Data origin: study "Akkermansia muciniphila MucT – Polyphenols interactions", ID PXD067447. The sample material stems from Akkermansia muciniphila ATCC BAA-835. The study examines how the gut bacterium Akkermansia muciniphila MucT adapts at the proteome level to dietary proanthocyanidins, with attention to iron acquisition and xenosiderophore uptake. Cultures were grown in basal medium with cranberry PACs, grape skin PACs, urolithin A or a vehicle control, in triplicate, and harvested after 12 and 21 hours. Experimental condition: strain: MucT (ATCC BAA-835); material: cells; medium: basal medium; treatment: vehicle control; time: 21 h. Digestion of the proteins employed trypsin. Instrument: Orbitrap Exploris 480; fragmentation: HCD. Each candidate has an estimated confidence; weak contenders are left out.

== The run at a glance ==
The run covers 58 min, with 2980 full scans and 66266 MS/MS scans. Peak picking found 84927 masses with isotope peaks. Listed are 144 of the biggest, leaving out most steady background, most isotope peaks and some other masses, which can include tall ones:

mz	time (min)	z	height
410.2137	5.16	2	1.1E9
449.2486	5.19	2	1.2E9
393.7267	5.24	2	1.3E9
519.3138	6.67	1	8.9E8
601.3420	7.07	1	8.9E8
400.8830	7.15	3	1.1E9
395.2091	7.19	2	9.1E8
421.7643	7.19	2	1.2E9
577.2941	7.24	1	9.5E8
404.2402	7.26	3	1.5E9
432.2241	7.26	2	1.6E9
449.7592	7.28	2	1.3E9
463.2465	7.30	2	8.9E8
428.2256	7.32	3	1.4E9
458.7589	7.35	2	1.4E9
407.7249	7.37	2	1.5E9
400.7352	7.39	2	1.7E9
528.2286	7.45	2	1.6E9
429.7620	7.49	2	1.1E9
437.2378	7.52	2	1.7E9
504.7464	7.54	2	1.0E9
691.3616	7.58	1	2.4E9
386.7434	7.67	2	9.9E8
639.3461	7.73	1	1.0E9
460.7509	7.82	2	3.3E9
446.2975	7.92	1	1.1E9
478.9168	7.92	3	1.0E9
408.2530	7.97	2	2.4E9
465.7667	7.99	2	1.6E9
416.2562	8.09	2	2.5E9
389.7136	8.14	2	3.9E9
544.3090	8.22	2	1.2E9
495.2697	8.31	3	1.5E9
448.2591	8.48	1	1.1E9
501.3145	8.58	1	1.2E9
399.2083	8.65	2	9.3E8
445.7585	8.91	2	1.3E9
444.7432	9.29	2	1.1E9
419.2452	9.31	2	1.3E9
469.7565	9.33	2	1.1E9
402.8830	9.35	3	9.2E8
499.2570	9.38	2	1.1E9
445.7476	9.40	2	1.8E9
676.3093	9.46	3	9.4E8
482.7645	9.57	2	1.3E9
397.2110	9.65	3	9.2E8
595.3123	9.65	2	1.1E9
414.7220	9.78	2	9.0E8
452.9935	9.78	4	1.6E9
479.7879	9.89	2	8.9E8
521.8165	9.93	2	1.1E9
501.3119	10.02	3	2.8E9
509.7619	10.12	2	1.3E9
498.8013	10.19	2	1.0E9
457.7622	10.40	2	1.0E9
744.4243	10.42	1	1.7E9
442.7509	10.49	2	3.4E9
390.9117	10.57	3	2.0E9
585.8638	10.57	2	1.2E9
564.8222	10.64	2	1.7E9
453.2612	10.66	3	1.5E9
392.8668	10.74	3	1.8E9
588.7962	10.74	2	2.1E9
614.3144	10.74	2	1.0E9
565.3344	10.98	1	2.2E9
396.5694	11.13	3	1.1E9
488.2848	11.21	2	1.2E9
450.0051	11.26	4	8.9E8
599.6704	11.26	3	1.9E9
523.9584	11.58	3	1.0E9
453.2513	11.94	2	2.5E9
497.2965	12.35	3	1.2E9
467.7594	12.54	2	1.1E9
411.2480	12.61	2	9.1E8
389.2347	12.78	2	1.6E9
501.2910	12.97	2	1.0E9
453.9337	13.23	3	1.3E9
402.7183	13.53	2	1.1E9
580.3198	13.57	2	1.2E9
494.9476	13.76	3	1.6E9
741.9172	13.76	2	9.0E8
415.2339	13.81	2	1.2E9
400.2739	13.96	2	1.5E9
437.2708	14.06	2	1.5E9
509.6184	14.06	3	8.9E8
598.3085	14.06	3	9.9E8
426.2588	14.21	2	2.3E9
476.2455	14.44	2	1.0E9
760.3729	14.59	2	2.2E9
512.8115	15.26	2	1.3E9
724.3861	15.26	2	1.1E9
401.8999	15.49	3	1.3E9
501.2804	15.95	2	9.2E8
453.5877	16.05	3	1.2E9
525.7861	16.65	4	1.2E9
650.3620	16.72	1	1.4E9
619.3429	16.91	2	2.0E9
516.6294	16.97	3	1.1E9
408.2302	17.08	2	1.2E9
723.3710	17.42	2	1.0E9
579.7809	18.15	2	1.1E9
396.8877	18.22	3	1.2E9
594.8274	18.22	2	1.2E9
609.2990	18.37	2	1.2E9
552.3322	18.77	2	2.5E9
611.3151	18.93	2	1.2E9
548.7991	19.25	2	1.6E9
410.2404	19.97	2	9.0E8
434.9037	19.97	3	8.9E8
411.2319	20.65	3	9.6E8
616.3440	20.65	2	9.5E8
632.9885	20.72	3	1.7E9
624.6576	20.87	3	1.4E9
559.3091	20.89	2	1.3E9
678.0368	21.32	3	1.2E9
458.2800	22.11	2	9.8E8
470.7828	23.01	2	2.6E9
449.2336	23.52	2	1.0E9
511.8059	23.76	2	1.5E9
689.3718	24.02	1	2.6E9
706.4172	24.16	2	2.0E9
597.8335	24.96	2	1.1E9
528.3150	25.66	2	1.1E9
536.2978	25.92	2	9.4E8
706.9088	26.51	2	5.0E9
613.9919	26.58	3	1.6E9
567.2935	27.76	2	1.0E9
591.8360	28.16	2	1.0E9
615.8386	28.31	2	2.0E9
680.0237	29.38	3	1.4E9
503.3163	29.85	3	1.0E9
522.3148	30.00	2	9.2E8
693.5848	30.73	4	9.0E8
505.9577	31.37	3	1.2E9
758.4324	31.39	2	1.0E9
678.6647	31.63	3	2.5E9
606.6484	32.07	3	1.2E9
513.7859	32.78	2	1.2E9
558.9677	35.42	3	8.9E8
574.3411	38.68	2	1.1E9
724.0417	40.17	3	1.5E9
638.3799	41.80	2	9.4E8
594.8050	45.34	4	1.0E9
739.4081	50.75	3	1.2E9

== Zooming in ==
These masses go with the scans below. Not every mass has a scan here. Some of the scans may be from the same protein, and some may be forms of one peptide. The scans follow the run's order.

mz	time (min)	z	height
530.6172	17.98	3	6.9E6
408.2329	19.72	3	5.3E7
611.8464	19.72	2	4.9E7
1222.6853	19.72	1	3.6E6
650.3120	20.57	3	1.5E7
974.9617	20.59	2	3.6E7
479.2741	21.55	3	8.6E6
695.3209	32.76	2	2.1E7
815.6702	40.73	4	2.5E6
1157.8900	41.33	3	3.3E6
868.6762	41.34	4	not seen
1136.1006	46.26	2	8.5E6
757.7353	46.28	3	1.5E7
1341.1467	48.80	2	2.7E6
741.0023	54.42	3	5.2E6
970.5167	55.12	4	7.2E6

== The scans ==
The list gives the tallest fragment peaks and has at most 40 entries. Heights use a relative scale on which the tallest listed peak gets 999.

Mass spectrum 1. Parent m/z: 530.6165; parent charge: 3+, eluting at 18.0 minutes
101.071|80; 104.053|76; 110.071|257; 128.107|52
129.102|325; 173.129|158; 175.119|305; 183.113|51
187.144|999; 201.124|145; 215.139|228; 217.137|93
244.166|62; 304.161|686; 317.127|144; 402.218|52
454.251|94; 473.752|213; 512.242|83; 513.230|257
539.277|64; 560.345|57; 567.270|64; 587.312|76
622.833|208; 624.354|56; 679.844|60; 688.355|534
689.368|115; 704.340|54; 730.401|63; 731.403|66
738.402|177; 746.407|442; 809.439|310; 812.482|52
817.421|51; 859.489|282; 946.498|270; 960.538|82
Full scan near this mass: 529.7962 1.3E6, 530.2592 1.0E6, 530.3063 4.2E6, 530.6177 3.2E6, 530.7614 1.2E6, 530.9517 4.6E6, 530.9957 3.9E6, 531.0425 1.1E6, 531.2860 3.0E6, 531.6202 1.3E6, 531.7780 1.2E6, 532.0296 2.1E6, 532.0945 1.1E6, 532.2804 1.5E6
Plausible peptides:
* TIMANIHANAVAHAR: 99%
Source protein: Glutamate dehydrogenase (Amuc_2051, B2UP90)
Ions assigned: 175.119 -> y1 | 454.251 -> y4 | 624.354 -> y6 | 738.402 -> y7 | 809.439 -> y8 | 946.498 -> y9 | 473.752 -> y9++ | 587.312 -> y11++ | 622.833 -> y12++ | 688.355 -> y13++ | 215.139 -> b2 | 679.844 -> y13-NH3++ | 187.144 -> a2 | 317.127 -> int(MAN) | 104.053 -> Imm-M | 110.071 -> Imm-H

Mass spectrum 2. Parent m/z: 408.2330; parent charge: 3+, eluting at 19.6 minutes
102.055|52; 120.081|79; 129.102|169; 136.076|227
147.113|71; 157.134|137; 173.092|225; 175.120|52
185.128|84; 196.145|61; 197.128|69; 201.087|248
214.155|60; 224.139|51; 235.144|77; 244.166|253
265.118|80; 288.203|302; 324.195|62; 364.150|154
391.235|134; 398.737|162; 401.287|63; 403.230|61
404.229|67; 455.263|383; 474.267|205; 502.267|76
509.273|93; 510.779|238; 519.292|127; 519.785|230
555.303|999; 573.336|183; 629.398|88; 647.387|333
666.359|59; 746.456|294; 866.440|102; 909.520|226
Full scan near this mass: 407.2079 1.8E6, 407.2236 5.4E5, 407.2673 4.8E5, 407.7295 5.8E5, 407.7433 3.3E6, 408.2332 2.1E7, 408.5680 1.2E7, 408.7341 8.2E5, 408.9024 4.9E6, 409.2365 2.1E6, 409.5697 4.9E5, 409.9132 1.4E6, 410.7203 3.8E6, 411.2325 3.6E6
Plausible peptides:
* IAEYVKQFPK: 99%
Source protein: Glutamate dehydrogenase (Amuc_2051, B2UP90)
Ions assigned: 147.113 -> y1 | 244.166 -> y2 | 391.235 -> y3 | 519.292 -> y4 | 647.387 -> y5 | 324.195 -> y5++ | 746.456 -> y6 | 909.520 -> y7 | 455.263 -> y7++ | 519.785 -> y8++ | 555.303 -> y9++ | 185.128 -> b2 | 129.102 -> y1-H2O | 502.267 -> y4-NH3 | 510.779 -> y8-H2O++ | 157.134 -> a2 | 173.092 -> int(AE-CO) | 201.087 -> int(AE) | 364.150 -> int(AEY) | 404.229 -> int(KQF) | 102.055 -> Imm-E | 120.081 -> Imm-F | 136.076 -> Imm-Y

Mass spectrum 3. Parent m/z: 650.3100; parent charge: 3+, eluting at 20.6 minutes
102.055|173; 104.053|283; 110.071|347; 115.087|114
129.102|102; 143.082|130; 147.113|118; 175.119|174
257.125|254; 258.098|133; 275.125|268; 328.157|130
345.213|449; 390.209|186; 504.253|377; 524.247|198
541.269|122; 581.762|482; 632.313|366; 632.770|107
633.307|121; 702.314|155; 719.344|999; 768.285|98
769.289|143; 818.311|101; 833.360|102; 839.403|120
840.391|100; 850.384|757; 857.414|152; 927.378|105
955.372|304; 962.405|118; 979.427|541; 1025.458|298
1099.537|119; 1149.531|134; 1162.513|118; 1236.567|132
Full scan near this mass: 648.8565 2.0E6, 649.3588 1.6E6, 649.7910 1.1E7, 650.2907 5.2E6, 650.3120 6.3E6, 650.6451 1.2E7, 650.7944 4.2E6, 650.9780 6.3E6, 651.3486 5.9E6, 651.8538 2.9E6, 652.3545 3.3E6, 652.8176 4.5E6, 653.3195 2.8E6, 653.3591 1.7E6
Plausible peptides:
* AANAGGVATSGLEMSQNSQR: 99%
Source protein: Glutamate dehydrogenase (Amuc_2051, B2UP90)
Ions assigned: 175.119 -> y1 | 390.209 -> y3 | 504.253 -> y4 | 632.313 -> y5 | 719.344 -> y6 | 850.384 -> y7 | 979.427 -> y8 | 1149.531 -> y10 | 1236.567 -> y11 | 143.082 -> b2 | 257.125 -> b3 | 541.269 -> b7 | 857.414 -> b11 | 1099.537 -> b13 | 702.314 -> y6-NH3 | 833.360 -> y7-NH3 | 962.405 -> y8-NH3 | 524.247 -> b7-NH3 | 839.403 -> b11-H2O | 840.391 -> b11-NH3 | 115.087 -> a2 | 102.055 -> Imm-E | 104.053 -> Imm-M

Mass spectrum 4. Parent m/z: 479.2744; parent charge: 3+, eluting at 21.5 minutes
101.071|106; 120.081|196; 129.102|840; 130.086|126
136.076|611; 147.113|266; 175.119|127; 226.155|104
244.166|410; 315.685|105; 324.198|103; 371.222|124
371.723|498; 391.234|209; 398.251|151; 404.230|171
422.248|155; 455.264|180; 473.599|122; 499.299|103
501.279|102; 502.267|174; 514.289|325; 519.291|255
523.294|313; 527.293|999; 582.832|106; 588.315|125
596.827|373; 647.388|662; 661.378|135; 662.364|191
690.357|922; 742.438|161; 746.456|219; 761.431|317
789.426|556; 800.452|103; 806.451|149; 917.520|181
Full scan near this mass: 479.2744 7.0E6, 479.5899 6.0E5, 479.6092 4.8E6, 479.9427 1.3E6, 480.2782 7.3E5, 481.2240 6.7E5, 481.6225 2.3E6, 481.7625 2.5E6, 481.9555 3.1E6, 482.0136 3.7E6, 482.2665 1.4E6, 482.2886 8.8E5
Compared with scan 2, the neutral mass is about 213.12 Da heavier. Shared peaks include scan 2's y1, y2, y3, y4, y5, y5++, y6 and y7++. Moved by the same mass: scan 2's b2 to 398.251 (b4 here).
Plausible peptides:
* GRIAEYVKQFPK: 99%
Source protein: Glutamate dehydrogenase (Amuc_2051, B2UP90)
Ions assigned: 147.113 -> y1 | 244.166 -> y2 | 391.234 -> y3 | 519.291 -> y4 | 647.388 -> y5 | 324.198 -> y5++ | 746.456 -> y6 | 455.264 -> y7++ | 398.251 -> b4 | 527.293 -> b5 | 690.357 -> b6 | 789.426 -> b7 | 917.520 -> b8 | 523.294 -> b9++ | 596.827 -> b10++ | 129.102 -> y1-H2O | 130.086 -> y1-NH3 | 226.155 -> y2-H2O | 501.279 -> y4-H2O | 502.267 -> y4-NH3 | 315.685 -> y5-NH3++ | 514.289 -> b9-H2O++ | 588.315 -> b10-NH3++ | 499.299 -> a5 | 662.364 -> a6 | 761.431 -> a7 | 473.599 -> prec-NH3+++ | 404.230 -> int(KQF) | 101.071 -> Imm-Q | 120.081 -> Imm-F | 136.076 -> Imm-Y

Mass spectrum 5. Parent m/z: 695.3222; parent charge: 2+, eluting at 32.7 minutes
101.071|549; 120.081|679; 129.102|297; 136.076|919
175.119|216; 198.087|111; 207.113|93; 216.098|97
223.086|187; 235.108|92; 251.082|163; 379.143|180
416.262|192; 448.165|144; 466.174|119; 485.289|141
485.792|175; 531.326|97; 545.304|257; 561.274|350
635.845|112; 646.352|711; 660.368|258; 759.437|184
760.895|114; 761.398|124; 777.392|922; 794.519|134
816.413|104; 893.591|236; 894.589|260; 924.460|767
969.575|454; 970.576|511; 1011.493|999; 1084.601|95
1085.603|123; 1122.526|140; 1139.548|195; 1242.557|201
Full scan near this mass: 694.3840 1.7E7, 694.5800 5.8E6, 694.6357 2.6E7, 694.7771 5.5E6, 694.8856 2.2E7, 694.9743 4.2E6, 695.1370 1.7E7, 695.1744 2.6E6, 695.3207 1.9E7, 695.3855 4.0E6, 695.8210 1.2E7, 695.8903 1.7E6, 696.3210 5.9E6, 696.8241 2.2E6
Plausible peptides:
* FCQSFMTELQR: 99%
Source protein: Glutamate dehydrogenase (Amuc_2051, B2UP90)
Ions assigned: 175.119 -> y1 | 416.262 -> y3 | 545.304 -> y4 | 646.352 -> y5 | 777.392 -> y6 | 924.460 -> y7 | 1011.493 -> y8 | 1139.548 -> y9 | 1242.557 -> y10 | 251.082 -> b2 | 379.143 -> b3 | 466.174 -> b4 | 1122.526 -> y9-NH3 | 561.274 -> y9-H2O++ | 448.165 -> b4-H2O | 198.087 -> int(QS-H2O) | 207.113 -> int(SF-CO) | 216.098 -> int(QS) | 235.108 -> int(SF) | 101.071 -> Imm-Q | 120.081 -> Imm-F
Looks chimeric with: APIKLITGVYAQSYGQDPLVEEVRK, 4+, precursor 694.38. Ions: 531.326 -> y4 | 660.368 -> y5 | 759.437 -> y6 | 794.519 -> b8 | 969.575 -> y8 | 1084.601 -> y9

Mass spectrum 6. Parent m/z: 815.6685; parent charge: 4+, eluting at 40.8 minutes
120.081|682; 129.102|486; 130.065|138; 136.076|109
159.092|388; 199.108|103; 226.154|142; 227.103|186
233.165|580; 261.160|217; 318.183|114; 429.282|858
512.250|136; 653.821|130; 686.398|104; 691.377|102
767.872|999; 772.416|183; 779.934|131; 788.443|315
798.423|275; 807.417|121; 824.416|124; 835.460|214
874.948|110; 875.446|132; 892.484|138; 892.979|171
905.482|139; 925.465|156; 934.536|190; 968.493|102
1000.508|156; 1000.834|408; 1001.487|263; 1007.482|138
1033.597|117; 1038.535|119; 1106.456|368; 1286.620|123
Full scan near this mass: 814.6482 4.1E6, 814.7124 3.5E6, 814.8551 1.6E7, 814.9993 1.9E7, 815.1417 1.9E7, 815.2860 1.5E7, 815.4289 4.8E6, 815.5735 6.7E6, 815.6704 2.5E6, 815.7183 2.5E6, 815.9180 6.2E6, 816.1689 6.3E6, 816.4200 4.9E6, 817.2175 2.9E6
Plausible peptides:
* FLGFEQVFKNSLTTLPMGGGKGGSDFDPKGK: 90%
Source protein: Glutamate dehydrogenase (Amuc_2051, B2UP90)
Ions assigned: 429.282 -> y4 | 691.377 -> y6 | 1007.482 -> y10 | 653.821 -> y14++ | 767.872 -> y16++ | 512.250 -> y16+++ | 824.416 -> y17++ | 874.948 -> y18++ | 925.465 -> y19++ | 1000.508 -> y29+++ | 261.160 -> b2 | 318.183 -> b3 | 968.493 -> b8 | 1038.535 -> b30+++ | 129.102 -> y1-H2O | 798.423 -> b14-NH3++ | 233.165 -> a2 | 226.154 -> int(PK) | 120.081 -> Imm-F | 875.446 -> y18++ isotope | 1000.834 -> y29+++ isotope

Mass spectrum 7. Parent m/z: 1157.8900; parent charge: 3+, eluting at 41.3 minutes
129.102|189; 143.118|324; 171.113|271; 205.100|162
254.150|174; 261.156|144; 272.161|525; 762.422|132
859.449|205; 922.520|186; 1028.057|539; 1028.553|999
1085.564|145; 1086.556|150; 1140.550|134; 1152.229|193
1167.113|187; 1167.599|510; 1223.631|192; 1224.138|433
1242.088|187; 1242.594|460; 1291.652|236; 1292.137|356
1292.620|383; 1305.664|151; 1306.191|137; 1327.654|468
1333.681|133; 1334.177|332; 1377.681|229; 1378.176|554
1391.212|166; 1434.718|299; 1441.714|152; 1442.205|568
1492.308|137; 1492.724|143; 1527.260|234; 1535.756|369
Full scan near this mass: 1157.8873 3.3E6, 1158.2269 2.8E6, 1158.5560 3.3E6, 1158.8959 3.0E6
Plausible peptides:
* AVTMSDSNGYIYDPDGISPEKLAWVMELKNK: 90%
Source protein: Glutamate dehydrogenase (Amuc_2051, B2UP90)
Ions assigned: 261.156 -> y2 | 762.422 -> y6 | 1028.057 -> y18++ | 1085.564 -> y19++ | 1223.631 -> y21++ | 1333.681 -> y23++ | 171.113 -> b2 | 272.161 -> b3 | 129.102 -> y1-H2O | 254.150 -> b3-H2O | 143.118 -> a2 | 1152.229 -> prec-NH3+++ | 1028.553 -> y18++ isotope | 1224.138 -> y21++ isotope | 1334.177 -> y23++ isotope

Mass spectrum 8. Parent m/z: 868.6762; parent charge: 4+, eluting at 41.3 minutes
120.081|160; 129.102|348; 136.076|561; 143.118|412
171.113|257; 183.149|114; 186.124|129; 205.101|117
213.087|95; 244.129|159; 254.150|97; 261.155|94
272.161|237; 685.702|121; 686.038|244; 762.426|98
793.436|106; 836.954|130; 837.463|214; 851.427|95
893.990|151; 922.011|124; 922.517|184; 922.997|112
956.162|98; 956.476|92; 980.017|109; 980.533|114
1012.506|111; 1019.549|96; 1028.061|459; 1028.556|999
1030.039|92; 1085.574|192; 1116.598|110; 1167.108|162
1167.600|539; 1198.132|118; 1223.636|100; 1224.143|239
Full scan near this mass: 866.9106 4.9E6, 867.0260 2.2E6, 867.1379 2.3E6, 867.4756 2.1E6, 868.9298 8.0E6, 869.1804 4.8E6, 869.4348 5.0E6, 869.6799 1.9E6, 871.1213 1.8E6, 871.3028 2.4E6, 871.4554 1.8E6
The same neutral mass as scan 7, at another charge and at about the same time. The peaks in common include that scan's b2, b3, y2, y6, y18++, y19++ and y21++.
Plausible peptides:
* AVTMSDSNGYIYDPDGISPEKLAWVMELKNK: 90%
Source protein: Glutamate dehydrogenase (Amuc_2051, B2UP90)
Ions assigned: 261.155 -> y2 | 762.426 -> y6 | 793.436 -> y13++ | 836.954 -> y14++ | 922.011 -> y16++ | 1028.061 -> y18++ | 685.702 -> y18+++ | 1085.574 -> y19++ | 1167.108 -> y20++ | 1223.636 -> y21++ | 956.476 -> y25+++ | 171.113 -> b2 | 272.161 -> b3 | 129.102 -> y1-H2O | 244.129 -> y2-NH3 | 1019.549 -> y18-NH3++ | 254.150 -> b3-H2O | 143.118 -> a2 | 213.087 -> int(DP) | 136.076 -> Imm-Y | 686.038 -> y18+++ isotope | 837.463 -> y14++ isotope | 922.517 -> y16++ isotope | 1028.556 -> y18++ isotope | 1224.143 -> y21++ isotope

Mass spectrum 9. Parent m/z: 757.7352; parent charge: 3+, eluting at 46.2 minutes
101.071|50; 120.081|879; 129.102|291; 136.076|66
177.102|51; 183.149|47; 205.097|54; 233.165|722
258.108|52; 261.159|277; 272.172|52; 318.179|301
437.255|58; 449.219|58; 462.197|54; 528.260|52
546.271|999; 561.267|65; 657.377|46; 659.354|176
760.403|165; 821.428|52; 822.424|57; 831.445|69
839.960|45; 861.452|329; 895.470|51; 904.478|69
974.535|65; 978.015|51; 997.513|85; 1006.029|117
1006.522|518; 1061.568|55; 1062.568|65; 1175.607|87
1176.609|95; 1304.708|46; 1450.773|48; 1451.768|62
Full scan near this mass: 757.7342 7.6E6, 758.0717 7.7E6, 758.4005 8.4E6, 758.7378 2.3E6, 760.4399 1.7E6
Plausible peptides:
* FLGFEQVFKNSLTTLPMGGGK: 99%
Source protein: Glutamate dehydrogenase (Amuc_2051, B2UP90)
Ions assigned: 449.219 -> y5 | 546.271 -> y6 | 659.354 -> y7 | 760.403 -> y8 | 861.452 -> y9 | 974.535 -> y10 | 1061.568 -> y11 | 1175.607 -> y12 | 1450.773 -> y14 | 1062.568 -> y20++ | 261.159 -> b2 | 318.179 -> b3 | 821.428 -> b7 | 1006.029 -> b18++ | 129.102 -> y1-H2O | 895.470 -> y17-NH3++ | 997.513 -> b18-NH3++ | 233.165 -> a2 | 177.102 -> int(GF-CO) | 205.097 -> int(GF) | 258.108 -> int(EQ) | 462.197 -> int(GFEQ) | 101.071 -> Imm-Q | 120.081 -> Imm-F | 1176.609 -> y12 isotope | 1451.768 -> y14 isotope

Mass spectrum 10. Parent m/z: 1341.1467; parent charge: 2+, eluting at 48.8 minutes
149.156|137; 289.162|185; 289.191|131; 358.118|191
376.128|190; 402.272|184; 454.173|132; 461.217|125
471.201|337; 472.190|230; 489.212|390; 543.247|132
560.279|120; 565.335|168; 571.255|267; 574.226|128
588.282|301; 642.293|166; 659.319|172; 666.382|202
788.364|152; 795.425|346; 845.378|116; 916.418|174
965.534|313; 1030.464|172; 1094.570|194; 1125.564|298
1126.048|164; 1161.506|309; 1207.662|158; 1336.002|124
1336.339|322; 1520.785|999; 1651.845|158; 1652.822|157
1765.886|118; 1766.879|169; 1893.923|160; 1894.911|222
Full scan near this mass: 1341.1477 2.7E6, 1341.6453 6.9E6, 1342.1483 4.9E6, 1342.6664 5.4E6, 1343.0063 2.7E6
Plausible peptides:
* NGCTLVAEGANMPTDLEGIETYLAAK: 99%
Source protein: Glutamate dehydrogenase (Amuc_2051, B2UP90)
Ions assigned: 289.191 -> y3 | 402.272 -> y4 | 565.335 -> y5 | 666.382 -> y6 | 795.425 -> y7 | 965.534 -> y9 | 1094.570 -> y10 | 1207.662 -> y11 | 1520.785 -> y14 | 1651.845 -> y15 | 1765.886 -> y16 | 1893.923 -> y18 | 376.128 -> b4 | 489.212 -> b5 | 588.282 -> b6 | 659.319 -> b7 | 788.364 -> b8 | 845.378 -> b9 | 916.418 -> b10 | 1030.464 -> b11 | 1161.506 -> b12 | 358.118 -> b4-H2O | 471.201 -> b5-H2O | 472.190 -> b5-NH3 | 571.255 -> b6-NH3 | 642.293 -> b7-NH3 | 461.217 -> a5 | 1766.879 -> y16 isotope | 1894.911 -> y18 isotope

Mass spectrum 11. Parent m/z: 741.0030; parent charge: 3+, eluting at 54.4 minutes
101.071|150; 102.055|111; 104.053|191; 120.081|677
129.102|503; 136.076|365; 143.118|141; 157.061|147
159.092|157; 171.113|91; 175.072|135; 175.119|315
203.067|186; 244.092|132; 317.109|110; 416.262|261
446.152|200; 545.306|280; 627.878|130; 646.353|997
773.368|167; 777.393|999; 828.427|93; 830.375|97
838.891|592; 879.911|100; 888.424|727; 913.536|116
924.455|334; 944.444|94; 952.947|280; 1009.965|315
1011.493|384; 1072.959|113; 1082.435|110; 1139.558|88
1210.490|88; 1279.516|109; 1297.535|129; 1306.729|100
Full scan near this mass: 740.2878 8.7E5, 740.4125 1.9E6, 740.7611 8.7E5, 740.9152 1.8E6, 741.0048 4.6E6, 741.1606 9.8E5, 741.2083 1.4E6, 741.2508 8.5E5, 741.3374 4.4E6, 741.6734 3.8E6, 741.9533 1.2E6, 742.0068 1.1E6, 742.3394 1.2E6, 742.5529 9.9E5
Relative to scan 5, the neutral mass is about 831.36 Da heavier. Recurring here: that scan's y1, y3, y4, y5, y6, y7, y8 and y9. Shifted by that mass: that scan's b2 to 1082.435 (b9 here), b3 to 1210.490 (b10 here), b4 to 1297.535 (b11 here).
Plausible peptides:
* SDNEVMRFCQSFMTELQR: 99%
Source protein: Glutamate dehydrogenase (Amuc_2051, B2UP90)
Ions assigned: 175.119 -> y1 | 416.262 -> y3 | 545.306 -> y4 | 646.353 -> y5 | 777.393 -> y6 | 924.455 -> y7 | 1011.493 -> y8 | 1139.558 -> y9 | 773.368 -> y12++ | 838.891 -> y13++ | 888.424 -> y14++ | 952.947 -> y15++ | 1009.965 -> y16++ | 203.067 -> b2 | 317.109 -> b3 | 446.152 -> b4 | 1082.435 -> b9 | 1210.490 -> b10 | 1297.535 -> b11 | 830.375 -> y13-NH3++ | 879.911 -> y14-NH3++ | 1279.516 -> b11-H2O | 175.072 -> a2 | 244.092 -> int(NE) | 101.071 -> Imm-Q | 102.055 -> Imm-E | 104.053 -> Imm-M | 120.081 -> Imm-F

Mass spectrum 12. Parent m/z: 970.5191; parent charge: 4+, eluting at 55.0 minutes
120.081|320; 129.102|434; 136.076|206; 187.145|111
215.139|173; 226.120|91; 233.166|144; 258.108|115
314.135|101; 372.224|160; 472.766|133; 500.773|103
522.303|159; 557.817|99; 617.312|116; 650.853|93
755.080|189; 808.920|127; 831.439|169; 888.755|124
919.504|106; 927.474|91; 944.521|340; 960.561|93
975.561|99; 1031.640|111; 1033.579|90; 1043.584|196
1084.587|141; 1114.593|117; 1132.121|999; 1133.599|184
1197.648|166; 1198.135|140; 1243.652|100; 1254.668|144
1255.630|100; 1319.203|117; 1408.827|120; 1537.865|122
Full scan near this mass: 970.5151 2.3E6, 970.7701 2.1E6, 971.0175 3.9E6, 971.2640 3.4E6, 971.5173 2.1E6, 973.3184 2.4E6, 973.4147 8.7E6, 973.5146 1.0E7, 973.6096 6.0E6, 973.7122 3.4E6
Plausible peptides:
* TLIKNGCTLVAEGANMPTDLEGIETYLAAKILYGPAK: 90%
Source protein: Glutamate dehydrogenase (Amuc_2051, B2UP90)
Ions assigned: 372.224 -> y4 | 1031.640 -> y10 | 1408.827 -> y13 | 1537.865 -> y14 | 975.561 -> y18++ | 1132.121 -> y21++ | 755.080 -> y21+++ | 1197.648 -> y22++ | 1254.668 -> y23++ | 215.139 -> b2 | 831.439 -> b8 | 944.521 -> b9 | 472.766 -> b9++ | 1043.584 -> b10 | 522.303 -> b10++ | 557.817 -> b11++ | 1243.652 -> b12 | 650.853 -> b13++ | 808.920 -> b16++ | 129.102 -> y1-H2O | 187.145 -> a2 | 226.120 -> int(GPA) | 258.108 -> int(AEG) | 314.135 -> int(PTD) | 136.076 -> Imm-Y

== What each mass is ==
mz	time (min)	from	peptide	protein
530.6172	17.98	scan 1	TIMANIHANAVAHAR	Glutamate dehydrogenase (B2UP90)
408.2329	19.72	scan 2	IAEYVKQFPK	Glutamate dehydrogenase (B2UP90)
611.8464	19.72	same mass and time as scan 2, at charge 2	IAEYVKQFPK	Glutamate dehydrogenase (B2UP90)
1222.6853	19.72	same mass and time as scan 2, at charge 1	IAEYVKQFPK	Glutamate dehydrogenase (B2UP90)
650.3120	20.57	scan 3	AANAGGVATSGLEMSQNSQR	Glutamate dehydrogenase (B2UP90)
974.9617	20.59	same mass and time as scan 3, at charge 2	AANAGGVATSGLEMSQNSQR	Glutamate dehydrogenase (B2UP90)
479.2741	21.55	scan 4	GRIAEYVKQFPK	Glutamate dehydrogenase (B2UP90)
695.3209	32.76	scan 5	FCQSFMTELQR	Glutamate dehydrogenase (B2UP90)
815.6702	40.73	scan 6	FLGFEQVFKNSLTTLPMGGGKGGSDFDPKGK	Glutamate dehydrogenase (B2UP90)
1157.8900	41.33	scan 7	AVTMSDSNGYIYDPDGISPEKLAWVMELKNK	Glutamate dehydrogenase (B2UP90)
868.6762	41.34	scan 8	AVTMSDSNGYIYDPDGISPEKLAWVMELKNK	Glutamate dehydrogenase (B2UP90)
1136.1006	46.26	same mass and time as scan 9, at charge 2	FLGFEQVFKNSLTTLPMGGGK	Glutamate dehydrogenase (B2UP90)
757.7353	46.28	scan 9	FLGFEQVFKNSLTTLPMGGGK	Glutamate dehydrogenase (B2UP90)
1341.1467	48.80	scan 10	NGCTLVAEGANMPTDLEGIETYLAAK	Glutamate dehydrogenase (B2UP90)
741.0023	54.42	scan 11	SDNEVMRFCQSFMTELQR	Glutamate dehydrogenase (B2UP90)
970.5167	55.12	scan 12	TLIKNGCTLVAEGANMPTDLEGIETYLAAKILYGPAK	Glutamate dehydrogenase (B2UP90)

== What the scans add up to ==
- Scans 1, 2, 3, 4, 5, 6, 7, 8, 9, 10, 11 and 12: 11 peptides of Glutamate dehydrogenase (Amuc_2051, B2UP90). These scans cover residues 107-155, 257-287, 290-301, 334-390 and 404-418 of its 451 residues.